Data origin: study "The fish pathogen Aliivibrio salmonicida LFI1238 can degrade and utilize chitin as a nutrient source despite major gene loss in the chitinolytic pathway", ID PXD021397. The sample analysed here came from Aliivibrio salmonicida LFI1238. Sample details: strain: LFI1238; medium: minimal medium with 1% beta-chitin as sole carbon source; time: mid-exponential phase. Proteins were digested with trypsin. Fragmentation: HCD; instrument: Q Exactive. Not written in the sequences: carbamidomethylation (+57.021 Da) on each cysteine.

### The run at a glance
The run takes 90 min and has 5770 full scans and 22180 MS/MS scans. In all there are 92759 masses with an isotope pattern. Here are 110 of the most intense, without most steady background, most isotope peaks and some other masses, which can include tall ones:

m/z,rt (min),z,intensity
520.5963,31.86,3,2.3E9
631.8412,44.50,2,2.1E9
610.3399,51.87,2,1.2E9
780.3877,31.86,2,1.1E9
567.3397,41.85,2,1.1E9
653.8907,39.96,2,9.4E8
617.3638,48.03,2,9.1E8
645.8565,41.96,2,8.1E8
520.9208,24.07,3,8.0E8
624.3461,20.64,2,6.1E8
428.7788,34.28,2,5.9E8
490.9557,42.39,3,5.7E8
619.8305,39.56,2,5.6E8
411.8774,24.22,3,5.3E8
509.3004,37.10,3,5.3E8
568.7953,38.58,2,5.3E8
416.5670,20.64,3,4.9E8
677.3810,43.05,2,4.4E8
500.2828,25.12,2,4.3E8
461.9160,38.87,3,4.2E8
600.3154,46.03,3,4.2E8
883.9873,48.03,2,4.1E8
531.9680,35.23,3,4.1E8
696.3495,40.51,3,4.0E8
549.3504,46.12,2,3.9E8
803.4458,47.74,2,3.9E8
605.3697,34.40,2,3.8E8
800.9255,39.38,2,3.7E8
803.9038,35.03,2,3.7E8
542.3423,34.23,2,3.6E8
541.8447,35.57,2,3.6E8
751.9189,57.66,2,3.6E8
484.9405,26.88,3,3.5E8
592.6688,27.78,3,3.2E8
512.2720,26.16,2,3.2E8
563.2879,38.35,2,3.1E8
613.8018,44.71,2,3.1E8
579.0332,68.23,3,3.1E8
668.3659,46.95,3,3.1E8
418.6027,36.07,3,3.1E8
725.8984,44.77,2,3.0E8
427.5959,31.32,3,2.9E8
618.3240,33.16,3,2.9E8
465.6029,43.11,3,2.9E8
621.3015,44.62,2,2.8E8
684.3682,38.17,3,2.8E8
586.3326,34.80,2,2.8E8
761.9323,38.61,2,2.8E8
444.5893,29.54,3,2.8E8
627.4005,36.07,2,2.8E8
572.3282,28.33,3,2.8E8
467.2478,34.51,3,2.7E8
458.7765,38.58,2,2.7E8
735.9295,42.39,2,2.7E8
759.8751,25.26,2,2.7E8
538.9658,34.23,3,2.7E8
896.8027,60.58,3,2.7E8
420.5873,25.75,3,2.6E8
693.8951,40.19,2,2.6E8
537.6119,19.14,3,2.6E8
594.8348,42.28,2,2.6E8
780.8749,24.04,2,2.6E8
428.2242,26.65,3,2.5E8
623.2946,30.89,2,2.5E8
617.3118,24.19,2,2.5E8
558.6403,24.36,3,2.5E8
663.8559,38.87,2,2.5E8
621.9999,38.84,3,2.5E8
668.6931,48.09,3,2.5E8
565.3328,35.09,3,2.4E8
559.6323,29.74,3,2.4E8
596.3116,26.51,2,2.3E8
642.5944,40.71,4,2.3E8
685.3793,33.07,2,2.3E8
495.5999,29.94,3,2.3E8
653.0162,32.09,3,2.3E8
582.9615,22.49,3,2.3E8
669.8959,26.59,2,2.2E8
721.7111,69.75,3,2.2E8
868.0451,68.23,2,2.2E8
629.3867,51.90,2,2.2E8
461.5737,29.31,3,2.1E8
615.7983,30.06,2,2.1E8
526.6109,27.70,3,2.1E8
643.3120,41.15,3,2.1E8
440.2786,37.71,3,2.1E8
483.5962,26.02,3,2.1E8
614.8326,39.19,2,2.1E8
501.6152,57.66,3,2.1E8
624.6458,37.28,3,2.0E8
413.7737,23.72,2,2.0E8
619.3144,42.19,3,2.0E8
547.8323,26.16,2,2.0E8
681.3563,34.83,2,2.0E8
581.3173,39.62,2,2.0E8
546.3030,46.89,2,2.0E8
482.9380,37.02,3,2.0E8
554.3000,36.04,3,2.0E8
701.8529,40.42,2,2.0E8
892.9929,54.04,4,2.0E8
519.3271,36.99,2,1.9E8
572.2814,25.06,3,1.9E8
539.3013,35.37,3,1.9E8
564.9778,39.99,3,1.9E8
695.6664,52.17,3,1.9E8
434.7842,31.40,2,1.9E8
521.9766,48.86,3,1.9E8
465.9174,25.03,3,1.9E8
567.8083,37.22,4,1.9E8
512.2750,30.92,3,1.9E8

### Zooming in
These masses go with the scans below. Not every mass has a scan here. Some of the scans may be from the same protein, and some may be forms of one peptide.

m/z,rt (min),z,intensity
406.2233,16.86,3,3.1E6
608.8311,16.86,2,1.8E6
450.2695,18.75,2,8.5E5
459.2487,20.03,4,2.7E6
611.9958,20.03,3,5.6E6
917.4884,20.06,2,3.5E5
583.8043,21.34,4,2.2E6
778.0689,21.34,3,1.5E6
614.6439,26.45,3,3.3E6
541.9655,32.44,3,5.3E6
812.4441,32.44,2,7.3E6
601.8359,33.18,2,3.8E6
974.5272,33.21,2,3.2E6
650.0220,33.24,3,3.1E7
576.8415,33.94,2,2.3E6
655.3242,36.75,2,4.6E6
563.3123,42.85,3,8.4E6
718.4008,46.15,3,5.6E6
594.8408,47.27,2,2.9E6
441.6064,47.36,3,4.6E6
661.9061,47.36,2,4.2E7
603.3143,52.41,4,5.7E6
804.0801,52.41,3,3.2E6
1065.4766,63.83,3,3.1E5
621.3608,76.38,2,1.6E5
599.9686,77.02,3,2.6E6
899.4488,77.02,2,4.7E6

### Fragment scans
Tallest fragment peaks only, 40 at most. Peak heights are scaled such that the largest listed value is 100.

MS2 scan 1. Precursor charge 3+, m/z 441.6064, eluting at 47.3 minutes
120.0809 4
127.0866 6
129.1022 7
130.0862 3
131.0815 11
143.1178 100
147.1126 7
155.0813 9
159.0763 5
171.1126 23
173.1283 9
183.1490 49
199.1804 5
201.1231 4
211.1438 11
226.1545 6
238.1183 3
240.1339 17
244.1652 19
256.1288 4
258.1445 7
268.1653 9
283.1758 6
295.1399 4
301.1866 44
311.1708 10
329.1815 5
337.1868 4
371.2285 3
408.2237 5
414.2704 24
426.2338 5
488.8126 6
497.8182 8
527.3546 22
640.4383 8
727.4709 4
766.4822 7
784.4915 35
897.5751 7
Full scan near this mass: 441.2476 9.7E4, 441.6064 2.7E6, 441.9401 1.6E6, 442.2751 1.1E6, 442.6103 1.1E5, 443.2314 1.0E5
Proposed sequence: GLSAPIGSLLLGPK (confident)
Peaks accounted for: 147.1126 is y1 | 244.1652 is y2 | 301.1866 is y3 | 414.2704 is y4 | 527.3546 is y5 | 640.4383 is y6 | 727.4709 is y7 | 784.4915 is y8 | 897.5751 is y9 | 497.8182 is y10(2+) | 171.1126 is b2 | 258.1445 is b3 | 329.1815 is b4 | 426.2338 is b5 | 129.1022 is y1-H2O | 130.0862 is y1-NH3 | 226.1545 is y2-H2O | 283.1758 is y3-H2O | 766.4822 is y8-H2O | 488.8126 is y10-H2O(2+) | 240.1339 is b3-H2O | 311.1708 is b4-H2O | 408.2237 is b5-H2O | 143.1178 is a2 | 127.0866 is int. GP-CO | 131.0815 is int. SA-CO | 155.0813 is int. GP | 159.0763 is int. SA | 173.1283 is int. LS-CO | 183.1490 is int. PI-CO | 201.1231 is int. LS | 211.1438 is int. PI | 238.1183 is int. SAP-H2O | 256.1288 is int. SAP | 268.1653 is int. PIG | 371.2285 is int. IGSL

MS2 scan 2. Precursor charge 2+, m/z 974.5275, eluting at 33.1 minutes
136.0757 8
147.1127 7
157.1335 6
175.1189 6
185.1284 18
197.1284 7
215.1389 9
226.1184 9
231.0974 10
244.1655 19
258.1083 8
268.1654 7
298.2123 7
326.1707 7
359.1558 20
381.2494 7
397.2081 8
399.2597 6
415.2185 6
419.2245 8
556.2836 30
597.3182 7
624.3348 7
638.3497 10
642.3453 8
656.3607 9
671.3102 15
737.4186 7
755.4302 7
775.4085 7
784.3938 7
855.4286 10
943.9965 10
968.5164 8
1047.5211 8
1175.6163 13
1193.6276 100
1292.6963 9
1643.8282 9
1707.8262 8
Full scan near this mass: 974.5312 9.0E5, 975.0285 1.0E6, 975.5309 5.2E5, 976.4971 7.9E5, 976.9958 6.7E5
Proposed sequence: LALTEQVPQLAIDHSNAK (confident)
Peaks accounted for: 147.1127 is y1 | 419.2245 is y4 | 556.2836 is y5 | 671.3102 is y6 | 784.3938 is y7 | 855.4286 is y8 | 968.5164 is y9 | 1193.6276 is y11 | 597.3182 is y11(2+) | 1292.6963 is y12 | 775.4085 is y14(2+) | 185.1284 is b2 | 298.2123 is b3 | 399.2597 is b4 | 656.3607 is b6 | 755.4302 is b7 | 1175.6163 is y11-H2O | 381.2494 is b4-H2O | 638.3497 is b6-H2O | 737.4186 is b7-H2O | 157.1335 is a2 | 197.1284 is int. VP | 215.1389 is int. LT | 226.1184 is int. PQ | 231.0974 is int. TE | 258.1083 is int. EQ | 359.1558 is int. TEQ | 415.2185 is int. ALTE

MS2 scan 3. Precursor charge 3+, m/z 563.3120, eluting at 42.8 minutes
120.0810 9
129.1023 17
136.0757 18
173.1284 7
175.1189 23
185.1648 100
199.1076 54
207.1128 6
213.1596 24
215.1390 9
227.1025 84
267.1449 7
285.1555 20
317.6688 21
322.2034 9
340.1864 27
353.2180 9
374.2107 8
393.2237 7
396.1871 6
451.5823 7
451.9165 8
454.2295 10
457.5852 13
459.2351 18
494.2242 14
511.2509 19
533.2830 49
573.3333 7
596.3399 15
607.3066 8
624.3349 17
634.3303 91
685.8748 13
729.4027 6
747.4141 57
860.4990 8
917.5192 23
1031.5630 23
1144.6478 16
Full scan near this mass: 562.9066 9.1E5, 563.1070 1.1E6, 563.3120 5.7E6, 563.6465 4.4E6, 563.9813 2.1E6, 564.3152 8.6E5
Proposed sequence: TLDTLKRYNGLTHR (unlikely)
Peaks accounted for: 175.1189 is y1 | 207.1128 is y3(2+) | 1144.6478 is y9 | 215.1390 is b2 | 340.1864 is y6-H2O(2+) | 136.0757 is immonium Y

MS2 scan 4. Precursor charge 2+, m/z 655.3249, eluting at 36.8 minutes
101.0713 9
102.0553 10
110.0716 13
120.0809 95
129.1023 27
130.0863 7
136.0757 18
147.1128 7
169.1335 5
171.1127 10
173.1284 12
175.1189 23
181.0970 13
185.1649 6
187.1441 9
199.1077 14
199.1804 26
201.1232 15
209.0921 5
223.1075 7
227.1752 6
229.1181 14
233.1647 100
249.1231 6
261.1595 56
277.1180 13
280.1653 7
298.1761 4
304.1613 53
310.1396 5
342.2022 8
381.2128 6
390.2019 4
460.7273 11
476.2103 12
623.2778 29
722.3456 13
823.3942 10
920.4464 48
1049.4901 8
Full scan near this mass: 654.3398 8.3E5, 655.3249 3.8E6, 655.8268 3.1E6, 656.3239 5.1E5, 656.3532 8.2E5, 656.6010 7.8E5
Proposed sequence: IFEPTVFGDER (confident)
Peaks accounted for: 175.1189 is y1 | 304.1613 is y2 | 476.2103 is y4 | 623.2778 is y5 | 722.3456 is y6 | 823.3942 is y7 | 920.4464 is y8 | 460.7273 is y8(2+) | 1049.4901 is y9 | 261.1595 is b2 | 390.2019 is b3 | 233.1647 is a2 | 171.1127 is int. PT-CO | 173.1284 is int. TV-CO | 181.0970 is int. PT-H2O | 199.1077 is int. PT | 201.1232 is int. TV | 249.1231 is int. FE-CO | 277.1180 is int. FE | 280.1653 is int. PTV-H2O | 298.1761 is int. PTV | 102.0553 is immonium E | 120.0809 is immonium F

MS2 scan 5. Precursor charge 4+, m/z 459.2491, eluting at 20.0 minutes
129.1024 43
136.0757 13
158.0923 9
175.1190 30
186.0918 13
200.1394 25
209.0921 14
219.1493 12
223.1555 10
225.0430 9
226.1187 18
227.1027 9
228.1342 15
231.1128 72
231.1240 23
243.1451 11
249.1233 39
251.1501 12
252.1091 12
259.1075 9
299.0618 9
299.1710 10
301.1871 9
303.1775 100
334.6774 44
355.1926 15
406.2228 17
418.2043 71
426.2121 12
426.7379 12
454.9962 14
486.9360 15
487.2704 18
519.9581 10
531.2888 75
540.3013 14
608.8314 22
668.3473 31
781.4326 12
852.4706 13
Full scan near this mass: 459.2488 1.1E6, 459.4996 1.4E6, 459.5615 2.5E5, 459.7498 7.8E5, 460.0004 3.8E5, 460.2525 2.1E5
Proposed sequence: EFVNKHNLALHLDGAR (confident)
Peaks accounted for: 175.1190 is y1 | 303.1775 is y3 | 418.2043 is y4 | 531.2888 is y5 | 668.3473 is y6 | 334.6774 is y6(2+) | 781.4326 is y7 | 852.4706 is y8 | 426.7379 is y8(2+) | 540.3013 is y10(2+) | 608.8314 is y11(2+) | 406.2228 is y11(3+) | 486.9360 is y13(3+) | 519.9581 is y14(3+) | 158.0923 is y1-NH3 | 259.1075 is b2-H2O | 426.2121 is b7-H2O(2+) | 249.1233 is a2 | 454.9962 is prec-NH3(4+) | 200.1394 is int. NL-CO | 223.1555 is int. LH-CO | 228.1342 is int. NL | 243.1451 is int. NK | 251.1501 is int. LH | 252.1091 is int. HN | 299.1710 is int. NLA | 487.2704 is y13(3+) iso1

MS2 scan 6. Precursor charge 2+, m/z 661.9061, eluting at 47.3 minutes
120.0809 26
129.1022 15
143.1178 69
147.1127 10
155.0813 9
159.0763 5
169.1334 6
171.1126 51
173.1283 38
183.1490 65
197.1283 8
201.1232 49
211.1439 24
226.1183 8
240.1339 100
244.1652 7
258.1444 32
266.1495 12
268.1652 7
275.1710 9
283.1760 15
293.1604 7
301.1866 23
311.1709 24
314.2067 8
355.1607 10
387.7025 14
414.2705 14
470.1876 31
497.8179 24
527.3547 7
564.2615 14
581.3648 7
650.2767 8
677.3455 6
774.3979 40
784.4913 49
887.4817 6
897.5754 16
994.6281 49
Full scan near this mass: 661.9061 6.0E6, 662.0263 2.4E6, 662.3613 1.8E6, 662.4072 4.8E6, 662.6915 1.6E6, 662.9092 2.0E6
The same neutral mass as scan 1, at another charge and at about the same time. Recurring here: scan 1's y1, y2, y3, y4, y5, y8, y9 and y10(2+).
Proposed sequence: GLSAPIGSLLLGPK (confident)
Peaks accounted for: 147.1127 is y1 | 244.1652 is y2 | 301.1866 is y3 | 414.2705 is y4 | 527.3547 is y5 | 784.4913 is y8 | 897.5754 is y9 | 994.6281 is y10 | 497.8179 is y10(2+) | 171.1126 is b2 | 258.1444 is b3 | 129.1022 is y1-H2O | 283.1760 is y3-H2O | 240.1339 is b3-H2O | 311.1709 is b4-H2O | 143.1178 is a2 | 155.0813 is int. GP | 159.0763 is int. SA | 173.1283 is int. LS-CO | 183.1490 is int. PI-CO | 201.1232 is int. LS | 211.1439 is int. PI | 268.1652 is int. PIG | 314.2067 is int. SLL | 581.3648 is int. PIGSLL

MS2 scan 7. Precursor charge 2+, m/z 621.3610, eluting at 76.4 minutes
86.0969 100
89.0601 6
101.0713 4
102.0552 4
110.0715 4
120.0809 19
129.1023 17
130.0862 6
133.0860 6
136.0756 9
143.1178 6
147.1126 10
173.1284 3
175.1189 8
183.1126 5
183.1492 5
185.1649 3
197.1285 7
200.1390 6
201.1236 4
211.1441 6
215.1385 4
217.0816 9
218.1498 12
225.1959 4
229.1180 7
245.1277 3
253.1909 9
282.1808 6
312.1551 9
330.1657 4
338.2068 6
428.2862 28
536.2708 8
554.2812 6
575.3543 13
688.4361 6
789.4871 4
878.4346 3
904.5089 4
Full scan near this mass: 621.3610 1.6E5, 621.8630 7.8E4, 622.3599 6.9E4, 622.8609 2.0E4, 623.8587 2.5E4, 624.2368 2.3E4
Proposed sequence: (-17.03)-QLLDTLFPLAK (confident)
Peaks accounted for: 147.1126 is y1 | 218.1498 is y2 | 428.2862 is y4 | 575.3543 is y5 | 688.4361 is y6 | 789.4871 is y7 | 904.5089 is y8 | 338.2068 is b3 | 554.2812 is b5 | 129.1023 is y1-H2O | 130.0862 is y1-NH3 | 200.1390 is y2-H2O | 201.1236 is y2-NH3 | 536.2708 is b5-H2O | 197.1285 is a2 | 183.1492 is int. PL-CO | 211.1441 is int. PL | 215.1385 is int. TL | 217.0816 is int. DT | 229.1180 is int. LD | 245.1277 is int. FP | 282.1808 is int. PLA | 312.1551 is int. LDT-H2O | 330.1657 is int. LDT | 86.0969 is immonium L/I | 101.0713 is immonium Q | 120.0809 is immonium F

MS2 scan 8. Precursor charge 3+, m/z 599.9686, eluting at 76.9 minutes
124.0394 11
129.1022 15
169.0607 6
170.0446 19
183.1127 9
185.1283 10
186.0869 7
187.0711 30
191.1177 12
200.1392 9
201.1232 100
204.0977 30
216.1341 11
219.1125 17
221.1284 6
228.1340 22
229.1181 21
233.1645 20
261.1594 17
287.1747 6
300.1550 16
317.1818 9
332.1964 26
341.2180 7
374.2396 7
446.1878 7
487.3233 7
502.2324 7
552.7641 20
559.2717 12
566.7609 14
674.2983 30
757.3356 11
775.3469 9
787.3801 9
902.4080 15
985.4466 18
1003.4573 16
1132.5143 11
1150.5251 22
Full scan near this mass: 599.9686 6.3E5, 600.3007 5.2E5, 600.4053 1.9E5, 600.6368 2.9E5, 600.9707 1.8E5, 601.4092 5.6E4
Proposed sequence: DISKDDIDTFIAFLNA (confident)
Peaks accounted for: 204.0977 is y2 | 317.1818 is y3 | 229.1181 is b2 | 559.2717 is b5 | 674.2983 is b6 | 787.3801 is b7 | 902.4080 is b8 | 1003.4573 is b9 | 502.2324 is b9(2+) | 1150.5251 is b10 | 186.0869 is y2-H2O | 187.0711 is y2-NH3 | 300.1550 is y3-NH3 | 985.4466 is b9-H2O | 1132.5143 is b10-H2O | 566.7609 is b10-H2O(2+) | 201.1232 is a2 | 185.1283 is int. IA | 191.1177 is int. AF-CO | 200.1392 is int. LN-CO | 216.1341 is int. SK | 219.1125 is int. AF | 228.1340 is int. LN | 233.1645 is int. FI-CO | 261.1594 is int. FI | 332.1964 is int. FIA | 446.1878 is int. SKDD

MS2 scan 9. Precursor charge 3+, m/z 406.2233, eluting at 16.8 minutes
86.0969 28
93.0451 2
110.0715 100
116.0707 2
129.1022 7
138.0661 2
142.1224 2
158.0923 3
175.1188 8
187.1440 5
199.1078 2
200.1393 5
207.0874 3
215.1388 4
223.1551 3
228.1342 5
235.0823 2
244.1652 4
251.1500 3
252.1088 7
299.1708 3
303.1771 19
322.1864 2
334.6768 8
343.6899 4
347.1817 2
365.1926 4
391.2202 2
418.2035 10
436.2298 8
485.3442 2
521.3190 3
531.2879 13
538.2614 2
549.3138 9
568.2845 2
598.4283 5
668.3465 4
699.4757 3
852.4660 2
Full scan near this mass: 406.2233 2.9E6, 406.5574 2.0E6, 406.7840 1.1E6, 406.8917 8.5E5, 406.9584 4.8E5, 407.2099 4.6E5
Relative to scan 5, the neutral mass is about 617.32 Da lighter. Recurring here: that scan's y1, y3, y4, y5, y6, y6(2+) and y8.
Proposed sequence: HNLALHLDGAR (confident)
Peaks accounted for: 175.1188 is y1 | 303.1771 is y3 | 418.2035 is y4 | 531.2879 is y5 | 668.3465 is y6 | 334.6768 is y6(2+) | 391.2202 is y7(2+) | 852.4660 is y8 | 252.1088 is b2 | 365.1926 is b3 | 436.2298 is b4 | 549.3138 is b5 | 343.6899 is b6(2+) | 158.0923 is y1-NH3 | 235.0823 is b2-NH3 | 347.1817 is b3-H2O | 521.3190 is a5 | 200.1393 is int. NL-CO | 223.1551 is int. LH-CO | 228.1342 is int. NL | 251.1500 is int. LH | 299.1708 is int. NLA | 322.1864 is int. ALH | 86.0969 is immonium L/I | 110.0715 is immonium H

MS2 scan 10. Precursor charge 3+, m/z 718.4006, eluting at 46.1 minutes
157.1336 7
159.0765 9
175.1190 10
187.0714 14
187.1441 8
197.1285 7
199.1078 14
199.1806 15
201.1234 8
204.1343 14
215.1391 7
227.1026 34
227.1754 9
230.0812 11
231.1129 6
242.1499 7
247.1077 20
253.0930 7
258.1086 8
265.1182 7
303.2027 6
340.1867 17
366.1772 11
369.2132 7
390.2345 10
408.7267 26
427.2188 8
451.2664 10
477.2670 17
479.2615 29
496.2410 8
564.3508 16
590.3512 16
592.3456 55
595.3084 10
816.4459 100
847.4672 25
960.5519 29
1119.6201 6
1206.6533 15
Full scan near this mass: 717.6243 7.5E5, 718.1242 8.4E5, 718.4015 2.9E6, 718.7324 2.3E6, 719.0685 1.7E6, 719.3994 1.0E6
Proposed sequence: LIDHIPTGIYTIPEISSVGK (confident)
Peaks accounted for: 204.1343 is y2 | 303.2027 is y3 | 390.2345 is y4 | 477.2670 is y5 | 590.3512 is y6 | 816.4459 is y8 | 408.7267 is y8(2+) | 227.1754 is b2 | 479.2615 is b4 | 592.3456 is b5 | 847.4672 is b8 | 960.5519 is b9 | 1206.6533 is b11-H2O | 199.1806 is a2 | 451.2664 is a4 | 564.3508 is a5 | 159.0765 is int. TG | 187.1441 is int. TI-CO | 197.1285 is int. TI-H2O | 199.1078 is int. PT | 201.1234 is int. IS | 215.1391 is int. TI | 227.1026 is int. PE | 247.1077 is int. YT-H2O | 253.0930 is int. DH | 265.1182 is int. YT | 340.1867 is int. IPE | 366.1772 is int. IDH | 369.2132 is int. IPTG | 427.2188 is int. PEIS

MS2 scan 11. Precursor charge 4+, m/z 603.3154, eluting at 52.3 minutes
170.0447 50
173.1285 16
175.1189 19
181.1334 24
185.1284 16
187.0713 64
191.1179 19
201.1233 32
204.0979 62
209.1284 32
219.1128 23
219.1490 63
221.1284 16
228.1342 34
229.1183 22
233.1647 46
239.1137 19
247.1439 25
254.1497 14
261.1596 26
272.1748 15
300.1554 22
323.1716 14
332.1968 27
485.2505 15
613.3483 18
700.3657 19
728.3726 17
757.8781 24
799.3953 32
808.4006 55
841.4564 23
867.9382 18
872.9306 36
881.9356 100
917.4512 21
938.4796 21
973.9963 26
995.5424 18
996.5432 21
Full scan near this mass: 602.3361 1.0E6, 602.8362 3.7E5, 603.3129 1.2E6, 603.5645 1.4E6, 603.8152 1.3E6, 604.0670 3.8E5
Compared with scan 8, this peptide measures about 612.35 Da heavier. Recurring here: scan 8's y2. Moved by the same mass, divided by the ion's charge: scan 8's b2 to 841.4564 (b7 here), b9(2+) to 808.4006 (b14(2+) here).
Proposed sequence: FVTHKDISKDDIDTFIAFLNA (confident)
Peaks accounted for: 204.0979 is y2 | 247.1439 is b2 | 485.2505 is b4 | 613.3483 is b5 | 728.3726 is b6 | 841.4564 is b7 | 700.3657 is b12(2+) | 757.8781 is b13(2+) | 808.4006 is b14(2+) | 881.9356 is b15(2+) | 938.4796 is b16(2+) | 973.9963 is b17(2+) | 187.0713 is y2-NH3 | 300.1554 is y3-NH3 | 799.3953 is b14-H2O(2+) | 872.9306 is b15-H2O(2+) | 219.1490 is a2 | 173.1285 is int. VT-CO | 185.1284 is int. IA | 191.1179 is int. AF-CO | 201.1233 is int. VT | 219.1128 is int. AF | 228.1342 is int. LN | 229.1183 is int. DI | 233.1647 is int. FI-CO | 239.1137 is int. TH | 261.1596 is int. FI | 332.1968 is int. FIA

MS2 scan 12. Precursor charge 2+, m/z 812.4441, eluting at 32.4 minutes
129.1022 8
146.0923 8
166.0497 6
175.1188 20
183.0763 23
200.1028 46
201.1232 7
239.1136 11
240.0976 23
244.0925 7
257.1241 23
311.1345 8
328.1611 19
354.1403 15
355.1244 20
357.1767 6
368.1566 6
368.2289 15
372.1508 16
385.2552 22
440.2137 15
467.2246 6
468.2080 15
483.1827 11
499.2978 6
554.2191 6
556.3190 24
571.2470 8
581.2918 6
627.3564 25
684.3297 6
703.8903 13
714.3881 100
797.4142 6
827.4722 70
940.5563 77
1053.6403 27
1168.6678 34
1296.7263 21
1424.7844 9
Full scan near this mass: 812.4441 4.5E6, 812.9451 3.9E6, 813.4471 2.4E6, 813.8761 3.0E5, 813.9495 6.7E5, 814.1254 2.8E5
Proposed sequence: AQQQDILISAGNPIR (confident)
Peaks accounted for: 175.1188 is y1 | 385.2552 is y3 | 499.2978 is y4 | 556.3190 is y5 | 627.3564 is y6 | 714.3881 is y7 | 827.4722 is y8 | 940.5563 is y9 | 1053.6403 is y10 | 1168.6678 is y11 | 1296.7263 is y12 | 1424.7844 is y13 | 200.1028 is b2 | 328.1611 is b3 | 571.2470 is b5 | 684.3297 is b6 | 797.4142 is b7 | 368.2289 is y3-NH3 | 703.8903 is y13-H2O(2+) | 183.0763 is b2-NH3 | 311.1345 is b3-NH3 | 554.2191 is b5-NH3 | 201.1232 is int. IS | 244.0925 is int. QD | 257.1241 is int. QQ | 357.1767 is int. QDI | 372.1508 is int. QQD

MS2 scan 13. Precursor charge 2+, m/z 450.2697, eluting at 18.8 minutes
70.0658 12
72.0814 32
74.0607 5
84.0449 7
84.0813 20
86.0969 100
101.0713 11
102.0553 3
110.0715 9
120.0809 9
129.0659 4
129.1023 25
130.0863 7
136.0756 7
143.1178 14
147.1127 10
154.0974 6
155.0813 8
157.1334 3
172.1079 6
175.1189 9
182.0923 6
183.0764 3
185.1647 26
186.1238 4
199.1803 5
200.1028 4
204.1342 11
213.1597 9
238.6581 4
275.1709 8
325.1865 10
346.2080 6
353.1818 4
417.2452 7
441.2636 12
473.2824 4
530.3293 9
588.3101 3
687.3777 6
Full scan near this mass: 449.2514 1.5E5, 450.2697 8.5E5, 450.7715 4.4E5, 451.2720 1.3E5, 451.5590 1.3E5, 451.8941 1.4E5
Proposed sequence: QAGILAAAGK (confident)
Peaks accounted for: 147.1127 is y1 | 204.1342 is y2 | 275.1709 is y3 | 346.2080 is y4 | 417.2452 is y5 | 530.3293 is y6 | 200.1028 is b2 | 129.1023 is y1-H2O | 130.0863 is y1-NH3 | 186.1238 is y2-H2O | 182.0923 is b2-H2O | 183.0764 is b2-NH3 | 353.1818 is b4-NH3 | 101.0713 is a1 | 172.1079 is a2 | 441.2636 is prec-H2O(2+) | 129.0659 is int. AG | 84.0449 is immonium Q-NH3 | 84.0813 is immonium K-NH3 | 86.0969 is immonium L/I

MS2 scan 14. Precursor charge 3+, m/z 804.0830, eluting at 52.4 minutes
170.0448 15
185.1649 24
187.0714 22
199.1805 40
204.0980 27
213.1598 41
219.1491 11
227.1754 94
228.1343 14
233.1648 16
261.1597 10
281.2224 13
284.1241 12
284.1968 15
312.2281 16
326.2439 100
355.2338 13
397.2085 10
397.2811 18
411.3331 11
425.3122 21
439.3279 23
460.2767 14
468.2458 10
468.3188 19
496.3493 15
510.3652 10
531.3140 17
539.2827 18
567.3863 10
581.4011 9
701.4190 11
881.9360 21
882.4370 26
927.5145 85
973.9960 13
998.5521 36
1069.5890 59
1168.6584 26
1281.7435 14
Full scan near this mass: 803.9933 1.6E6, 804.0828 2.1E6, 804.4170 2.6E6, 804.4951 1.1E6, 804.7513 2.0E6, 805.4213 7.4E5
The same neutral mass as scan 11, in a different charge state and at about the same time. Recurring here: that scan's b15(2+), b17(2+) and y2.
Proposed sequence: FVTHKDISKDDIDTFIAFLNA (possible)
Peaks accounted for: 204.0980 is y2 | 881.9360 is b15(2+) | 973.9960 is b17(2+) | 187.0714 is y2-NH3 | 219.1491 is a2 | 882.4370 is b15(2+) iso1
Likely interfering peptide: ILVLVAAPEGIAALEK, charge 2, m/z 803.99; its peaks: 227.1754 is b2 | 326.2439 is b3 | 439.3279 is b4 | 460.2767 is y4 | 531.3140 is y5 | 701.4190 is y7 | 927.5145 is y9 | 998.5521 is y10 | 1069.5890 is y11 | 1168.6584 is y12 | 1281.7435 is y13

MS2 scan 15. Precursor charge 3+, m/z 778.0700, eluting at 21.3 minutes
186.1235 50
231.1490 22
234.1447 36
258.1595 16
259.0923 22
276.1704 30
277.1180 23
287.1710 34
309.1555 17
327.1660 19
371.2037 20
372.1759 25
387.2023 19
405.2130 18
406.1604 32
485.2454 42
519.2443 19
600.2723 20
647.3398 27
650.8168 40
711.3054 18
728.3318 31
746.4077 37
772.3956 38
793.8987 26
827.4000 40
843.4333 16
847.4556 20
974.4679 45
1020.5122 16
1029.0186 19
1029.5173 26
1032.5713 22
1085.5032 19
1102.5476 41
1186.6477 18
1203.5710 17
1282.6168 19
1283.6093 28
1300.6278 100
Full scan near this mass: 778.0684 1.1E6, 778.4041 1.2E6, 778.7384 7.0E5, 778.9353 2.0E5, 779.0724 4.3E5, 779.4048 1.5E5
Proposed sequence: KFEELVTGKPTQFVQDNHSK (confident)
Peaks accounted for: 234.1447 is y2 | 371.2037 is y3 | 485.2454 is y4 | 600.2723 is y5 | 728.3318 is y6 | 827.4000 is y7 | 974.4679 is y8 | 1203.5710 is y10 | 1300.6278 is y11 | 650.8168 is y11(2+) | 793.8987 is y14(2+) | 843.4333 is y15(2+) | 1029.0186 is y18(2+) | 276.1704 is b2 | 405.2130 is b3 | 647.3398 is b5 | 746.4077 is b6 | 847.4556 is b7 | 1032.5713 is b9 | 711.3054 is y6-NH3 | 1085.5032 is y9-NH3 | 1282.6168 is y11-H2O | 1283.6093 is y11-NH3 | 1020.5122 is y18-NH3(2+) | 258.1595 is b2-H2O | 387.2023 is b3-H2O | 772.3956 is prec-NH3(3+) | 186.1235 is int. GK | 259.0923 is int. EE | 277.1180 is int. FE | 287.1710 is int. TGK | 309.1555 is int. PTQ-H2O | 327.1660 is int. PTQ | 372.1759 is int. EEL | 406.1604 is int. FEE | 519.2443 is int. FEEL | 1029.5173 is y18(2+) iso1

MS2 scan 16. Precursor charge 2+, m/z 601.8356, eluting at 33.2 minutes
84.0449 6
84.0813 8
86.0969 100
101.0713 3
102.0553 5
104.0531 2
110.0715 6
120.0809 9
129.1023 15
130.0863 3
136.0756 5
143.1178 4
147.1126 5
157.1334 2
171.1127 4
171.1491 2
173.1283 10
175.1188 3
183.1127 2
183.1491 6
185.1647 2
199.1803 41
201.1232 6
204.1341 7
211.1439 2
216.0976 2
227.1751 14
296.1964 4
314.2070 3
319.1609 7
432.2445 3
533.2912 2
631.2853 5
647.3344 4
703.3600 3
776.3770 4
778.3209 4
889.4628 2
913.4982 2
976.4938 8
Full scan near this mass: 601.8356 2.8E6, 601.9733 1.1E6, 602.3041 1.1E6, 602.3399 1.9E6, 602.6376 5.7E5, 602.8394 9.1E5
Proposed sequence: LLSLENTIN(+0.98)GK (confident)
Peaks accounted for: 147.1126 is y1 | 204.1341 is y2 | 319.1609 is y3 | 432.2445 is y4 | 533.2912 is y5 | 647.3344 is y6 | 776.3770 is y7 | 889.4628 is y8 | 976.4938 is y9 | 227.1751 is b2 | 314.2070 is b3 | 129.1023 is y1-H2O | 130.0863 is y1-NH3 | 296.1964 is b3-H2O | 199.1803 is a2 | 173.1283 is int. LS-CO | 183.1127 is int. LS-H2O | 201.1232 is int. LS | 216.0976 is int. NT | 84.0449 is immonium E-H2O | 84.0813 is immonium K-NH3 | 86.0969 is immonium L/I | 102.0553 is immonium E

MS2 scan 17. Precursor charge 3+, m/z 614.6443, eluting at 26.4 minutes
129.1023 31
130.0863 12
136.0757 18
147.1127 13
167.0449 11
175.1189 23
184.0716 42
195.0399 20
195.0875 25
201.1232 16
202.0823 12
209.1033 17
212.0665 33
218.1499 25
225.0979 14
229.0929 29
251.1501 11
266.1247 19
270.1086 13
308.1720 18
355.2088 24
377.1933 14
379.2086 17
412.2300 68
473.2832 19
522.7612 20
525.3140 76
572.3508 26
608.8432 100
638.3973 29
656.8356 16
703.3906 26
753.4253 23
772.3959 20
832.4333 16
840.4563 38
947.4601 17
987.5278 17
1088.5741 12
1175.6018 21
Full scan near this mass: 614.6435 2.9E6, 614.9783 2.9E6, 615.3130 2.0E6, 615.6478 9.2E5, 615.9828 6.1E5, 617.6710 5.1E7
Proposed sequence: NNTSLHSTFSDILGHAK (confident)
Peaks accounted for: 147.1127 is y1 | 218.1499 is y2 | 355.2088 is y3 | 412.2300 is y4 | 525.3140 is y5 | 638.3973 is y6 | 753.4253 is y7 | 840.4563 is y8 | 987.5278 is y9 | 1088.5741 is y10 | 1175.6018 is y11 | 656.8356 is y12(2+) | 229.0929 is b2 | 129.1023 is y1-H2O | 130.0863 is y1-NH3 | 201.1232 is y2-NH3 | 212.0665 is b2-NH3 | 195.0875 is int. GH | 209.1033 is int. HA | 225.0979 is int. HS | 251.1501 is int. LH | 266.1247 is int. GHA | 308.1720 is int. LGH | 379.2086 is int. LGHA

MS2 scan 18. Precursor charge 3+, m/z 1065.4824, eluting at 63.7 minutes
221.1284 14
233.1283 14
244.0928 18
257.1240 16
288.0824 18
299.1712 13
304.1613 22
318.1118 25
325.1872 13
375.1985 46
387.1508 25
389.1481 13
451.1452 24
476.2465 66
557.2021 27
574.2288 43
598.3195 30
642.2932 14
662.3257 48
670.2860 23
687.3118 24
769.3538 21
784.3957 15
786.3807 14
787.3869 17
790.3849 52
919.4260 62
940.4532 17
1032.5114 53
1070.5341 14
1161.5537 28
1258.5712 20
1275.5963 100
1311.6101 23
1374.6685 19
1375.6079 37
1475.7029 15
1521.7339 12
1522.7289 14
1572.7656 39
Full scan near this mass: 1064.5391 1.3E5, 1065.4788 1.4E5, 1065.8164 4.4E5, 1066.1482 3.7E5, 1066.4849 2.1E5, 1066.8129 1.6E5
Proposed sequence: DAMANALVGDDVYGDDPTVNELEQWTAER (confident)
Peaks accounted for: 304.1613 is y2 | 375.1985 is y3 | 476.2465 is y4 | 662.3257 is y5 | 790.3849 is y6 | 919.4260 is y7 | 1032.5114 is y8 | 1161.5537 is y9 | 1275.5963 is y10 | 1374.6685 is y11 | 1475.7029 is y12 | 1572.7656 is y13 | 318.1118 is b3 | 389.1481 is b4 | 574.2288 is b6 | 687.3118 is b7 | 786.3807 is b8 | 1258.5712 is y10-NH3 | 557.2021 is b6-NH3 | 670.2860 is b7-NH3 | 769.3538 is b8-NH3 | 244.0928 is int. NE | 257.1240 is int. ANA | 288.0824 is int. GDD | 299.1712 is int. NAL | 387.1508 is int. VGDD | 451.1452 is int. YGDD

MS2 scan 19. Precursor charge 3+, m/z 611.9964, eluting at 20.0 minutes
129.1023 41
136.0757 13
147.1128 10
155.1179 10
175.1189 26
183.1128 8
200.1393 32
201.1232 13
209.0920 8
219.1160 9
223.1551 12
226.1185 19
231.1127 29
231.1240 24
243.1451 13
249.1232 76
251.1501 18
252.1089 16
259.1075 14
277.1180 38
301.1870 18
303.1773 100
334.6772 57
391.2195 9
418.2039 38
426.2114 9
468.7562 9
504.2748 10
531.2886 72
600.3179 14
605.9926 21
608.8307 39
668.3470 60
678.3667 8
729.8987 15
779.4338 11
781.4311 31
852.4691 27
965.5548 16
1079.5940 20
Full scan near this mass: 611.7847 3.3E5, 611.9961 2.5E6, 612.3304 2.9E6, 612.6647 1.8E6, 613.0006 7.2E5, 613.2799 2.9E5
Same neutral mass as scan 5, in a different charge state and at about the same time. The peaks in common include scan 5's y3, y4, y5, y6, y6(2+), y7, y8 and y11(2+).
Proposed sequence: EFVNKHNLALHLDGAR (confident)
Peaks accounted for: 175.1189 is y1 | 303.1773 is y3 | 418.2039 is y4 | 531.2886 is y5 | 668.3470 is y6 | 334.6772 is y6(2+) | 781.4311 is y7 | 391.2195 is y7(2+) | 852.4691 is y8 | 965.5548 is y9 | 1079.5940 is y10 | 608.8307 is y11(2+) | 729.8987 is y13(2+) | 779.4338 is y14(2+) | 277.1180 is b2 | 259.1075 is b2-H2O | 600.3179 is b5-H2O | 426.2114 is b7-H2O(2+) | 249.1232 is a2 | 605.9926 is prec-H2O(3+) | 223.1551 is int. LH-CO | 243.1451 is int. NK | 251.1501 is int. LH | 252.1089 is int. HN

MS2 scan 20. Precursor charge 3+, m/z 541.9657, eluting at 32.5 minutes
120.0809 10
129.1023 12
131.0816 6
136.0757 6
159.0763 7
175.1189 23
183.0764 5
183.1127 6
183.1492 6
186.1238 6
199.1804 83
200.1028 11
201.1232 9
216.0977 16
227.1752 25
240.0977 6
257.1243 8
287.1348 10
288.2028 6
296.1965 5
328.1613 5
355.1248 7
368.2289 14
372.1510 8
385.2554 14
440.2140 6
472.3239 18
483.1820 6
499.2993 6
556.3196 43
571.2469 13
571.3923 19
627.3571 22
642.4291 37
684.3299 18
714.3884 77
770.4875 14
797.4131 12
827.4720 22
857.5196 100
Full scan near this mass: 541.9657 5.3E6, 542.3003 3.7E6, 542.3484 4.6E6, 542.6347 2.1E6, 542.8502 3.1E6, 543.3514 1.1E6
The same neutral mass as scan 12, in a different charge state and at about the same time. The peaks in common include that scan's b7, y1, y3, y4, y5, y6, y7 and y8.
Proposed sequence: AQQQDILISAGNPIR (confident)
Peaks accounted for: 175.1189 is y1 | 288.2028 is y2 | 385.2554 is y3 | 499.2993 is y4 | 556.3196 is y5 | 627.3571 is y6 | 714.3884 is y7 | 827.4720 is y8 | 200.1028 is b2 | 328.1613 is b3 | 571.2469 is b5 | 684.3299 is b6 | 797.4131 is b7 | 368.2289 is y3-NH3 | 183.0764 is b2-NH3 | 131.0816 is int. SA-CO | 159.0763 is int. SA | 183.1127 is int. IS-H2O | 201.1232 is int. IS | 216.0977 is int. SAG | 257.1243 is int. QQ | 372.1510 is int. QQD
Likely interfering peptide: LISQAVAIIR, charge 2, m/z 542.35; its peaks: 227.1752 is b2 | 472.3239 is y4 | 571.3923 is y5 | 642.4291 is y6 | 770.4875 is y7 | 857.5196 is y8

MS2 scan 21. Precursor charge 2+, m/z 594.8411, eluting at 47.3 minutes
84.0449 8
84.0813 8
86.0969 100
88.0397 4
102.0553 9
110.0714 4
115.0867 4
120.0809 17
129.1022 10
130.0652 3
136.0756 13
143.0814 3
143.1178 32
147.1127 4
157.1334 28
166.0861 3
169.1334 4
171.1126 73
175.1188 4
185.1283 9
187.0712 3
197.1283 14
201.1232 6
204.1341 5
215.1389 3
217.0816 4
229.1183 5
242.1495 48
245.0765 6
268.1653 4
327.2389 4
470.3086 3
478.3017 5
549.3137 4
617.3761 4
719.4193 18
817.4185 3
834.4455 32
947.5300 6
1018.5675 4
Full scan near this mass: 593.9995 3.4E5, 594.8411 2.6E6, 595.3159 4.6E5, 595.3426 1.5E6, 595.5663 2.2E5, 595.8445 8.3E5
Proposed sequence: VAALN(+0.98)GLNRLF (confident)
Peaks accounted for: 166.0861 is y1 | 549.3137 is y4 | 719.4193 is y6 | 834.4455 is y7 | 947.5300 is y8 | 1018.5675 is y9 | 171.1126 is b2 | 242.1495 is b3 | 817.4185 is y7-NH3 | 143.1178 is a2 | 115.0867 is int. AA-CO | 143.0814 is int. AA | 157.1334 is int. AL-CO | 185.1283 is int. AL | 201.1232 is int. LN(+0.98)-CO | 229.1183 is int. LN(+0.98) | 86.0969 is immonium L/I | 120.0809 is immonium F

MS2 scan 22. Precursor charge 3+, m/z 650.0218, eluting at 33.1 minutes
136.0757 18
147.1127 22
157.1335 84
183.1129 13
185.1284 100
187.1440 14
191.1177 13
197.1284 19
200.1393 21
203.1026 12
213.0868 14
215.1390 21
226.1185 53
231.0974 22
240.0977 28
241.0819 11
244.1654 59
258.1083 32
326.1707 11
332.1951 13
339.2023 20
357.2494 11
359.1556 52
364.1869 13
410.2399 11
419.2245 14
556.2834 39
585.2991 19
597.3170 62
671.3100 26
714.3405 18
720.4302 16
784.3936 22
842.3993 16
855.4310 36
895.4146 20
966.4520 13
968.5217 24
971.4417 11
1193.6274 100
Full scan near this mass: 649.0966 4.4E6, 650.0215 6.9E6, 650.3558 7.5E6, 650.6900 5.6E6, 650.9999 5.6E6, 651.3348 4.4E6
Same neutral mass as scan 2, in a different charge state and at about the same time. Shared peaks include that scan's y4, y5, y6, y7, y8, y9, y11 and y11(2+).
Proposed sequence: LALTEQVPQLAIDHSNAK (confident)
Peaks accounted for: 147.1127 is y1 | 332.1951 is y3 | 419.2245 is y4 | 556.2834 is y5 | 671.3100 is y6 | 784.3936 is y7 | 855.4310 is y8 | 968.5217 is y9 | 1193.6274 is y11 | 597.3170 is y11(2+) | 185.1284 is b2 | 200.1393 is y2-H2O | 157.1335 is a2 | 187.1440 is int. LT-CO | 197.1284 is int. VP | 203.1026 is int. TE-CO | 213.0868 is int. TE-H2O | 215.1390 is int. LT | 226.1185 is int. PQ | 231.0974 is int. TE | 240.0977 is int. EQ-H2O | 258.1083 is int. EQ | 339.2023 is int. PQL | 359.1556 is int. TEQ | 410.2399 is int. PQLA
Likely interfering peptide: IREGEEQEM(+15.99)LSYLLPK, charge 3, m/z 651.00; its peaks: 244.1654 is y2 | 357.2494 is y3 | 585.2991 is b5 | 714.3405 is b6 | 720.4302 is y6 | 842.3993 is b7 | 971.4417 is b8

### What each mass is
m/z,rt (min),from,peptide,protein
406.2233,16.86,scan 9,HNLALHLDGAR,gly
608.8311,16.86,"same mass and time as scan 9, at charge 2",HNLALHLDGAR,gly
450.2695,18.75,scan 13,QAGILAAAGK,gly
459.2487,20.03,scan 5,EFVNKHNLALHLDGAR,gly
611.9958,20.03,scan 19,EFVNKHNLALHLDGAR,gly
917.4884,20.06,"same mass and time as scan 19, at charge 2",EFVNKHNLALHLDGAR,gly
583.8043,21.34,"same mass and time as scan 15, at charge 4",KFEELVTGKPTQFVQDNHSK,rmlC
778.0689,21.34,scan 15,KFEELVTGKPTQFVQDNHSK,rmlC
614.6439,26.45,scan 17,NNTSLHSTFSDILGHAK,sthA
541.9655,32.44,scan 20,AQQQDILISAGNPIR,gly
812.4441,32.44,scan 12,AQQQDILISAGNPIR,gly
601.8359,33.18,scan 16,LLSLENTIN(+0.98)GK,gly
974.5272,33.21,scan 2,LALTEQVPQLAIDHSNAK,gly
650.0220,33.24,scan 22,LALTEQVPQLAIDHSNAK,gly
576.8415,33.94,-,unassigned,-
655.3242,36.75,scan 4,IFEPTVFGDER,rmlC
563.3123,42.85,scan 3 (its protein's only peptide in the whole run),TLDTLKRYNGLTHR (only a guess),"murD, if the peptide is right (rests on one peptide)"
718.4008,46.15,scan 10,LIDHIPTGIYTIPEISSVGK,sthA
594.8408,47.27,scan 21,VAALN(+0.98)GLNRLF,sthA
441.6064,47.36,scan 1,GLSAPIGSLLLGPK,gly
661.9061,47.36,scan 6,GLSAPIGSLLLGPK,gly
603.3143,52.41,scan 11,FVTHKDISKDDIDTFIAFLNA,gly
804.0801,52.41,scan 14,FVTHKDISKDDIDTFIAFLNA (uncertain),"gly, if the peptide is right"
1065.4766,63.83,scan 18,DAMANALVGDDVYGDDPTVNELEQWTAER,gly
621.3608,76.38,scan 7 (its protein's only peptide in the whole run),(-17.03)-QLLDTLFPLAK,Malate synthase G alpha-beta insertion domain-containing protein (B6ER28) (rests on one peptide)
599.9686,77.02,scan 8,DISKDDIDTFIAFLNA,gly
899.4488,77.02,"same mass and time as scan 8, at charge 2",DISKDDIDTFIAFLNA,gly

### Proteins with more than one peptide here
- Scans 1, 2, 5, 6, 8, 9, 11, 12, 13, 16, 18, 19, 20 and 22: 10 peptides of L-allo-threonine aldolase (gly, B6ERK3). These scans cover residues 51-79, 165-175, 187-202, 231-244, 263-290 and 331-366 of its 366 residues. Scan 14 may belong here too.
- Scans 4 and 15: 2 peptides of dTDP-4-dehydrorhamnose 3,5-epimerase (rmlC, B6EPD4). These scans cover residues 13-23 and 34-53 of its 185 residues.
- Scans 10, 17 and 21: 3 peptides of Soluble pyridine nucleotide transhydrogenase (sthA, B6ENT7). These scans cover residues 80-96, 347-366 and 461-471 of its 471 residues.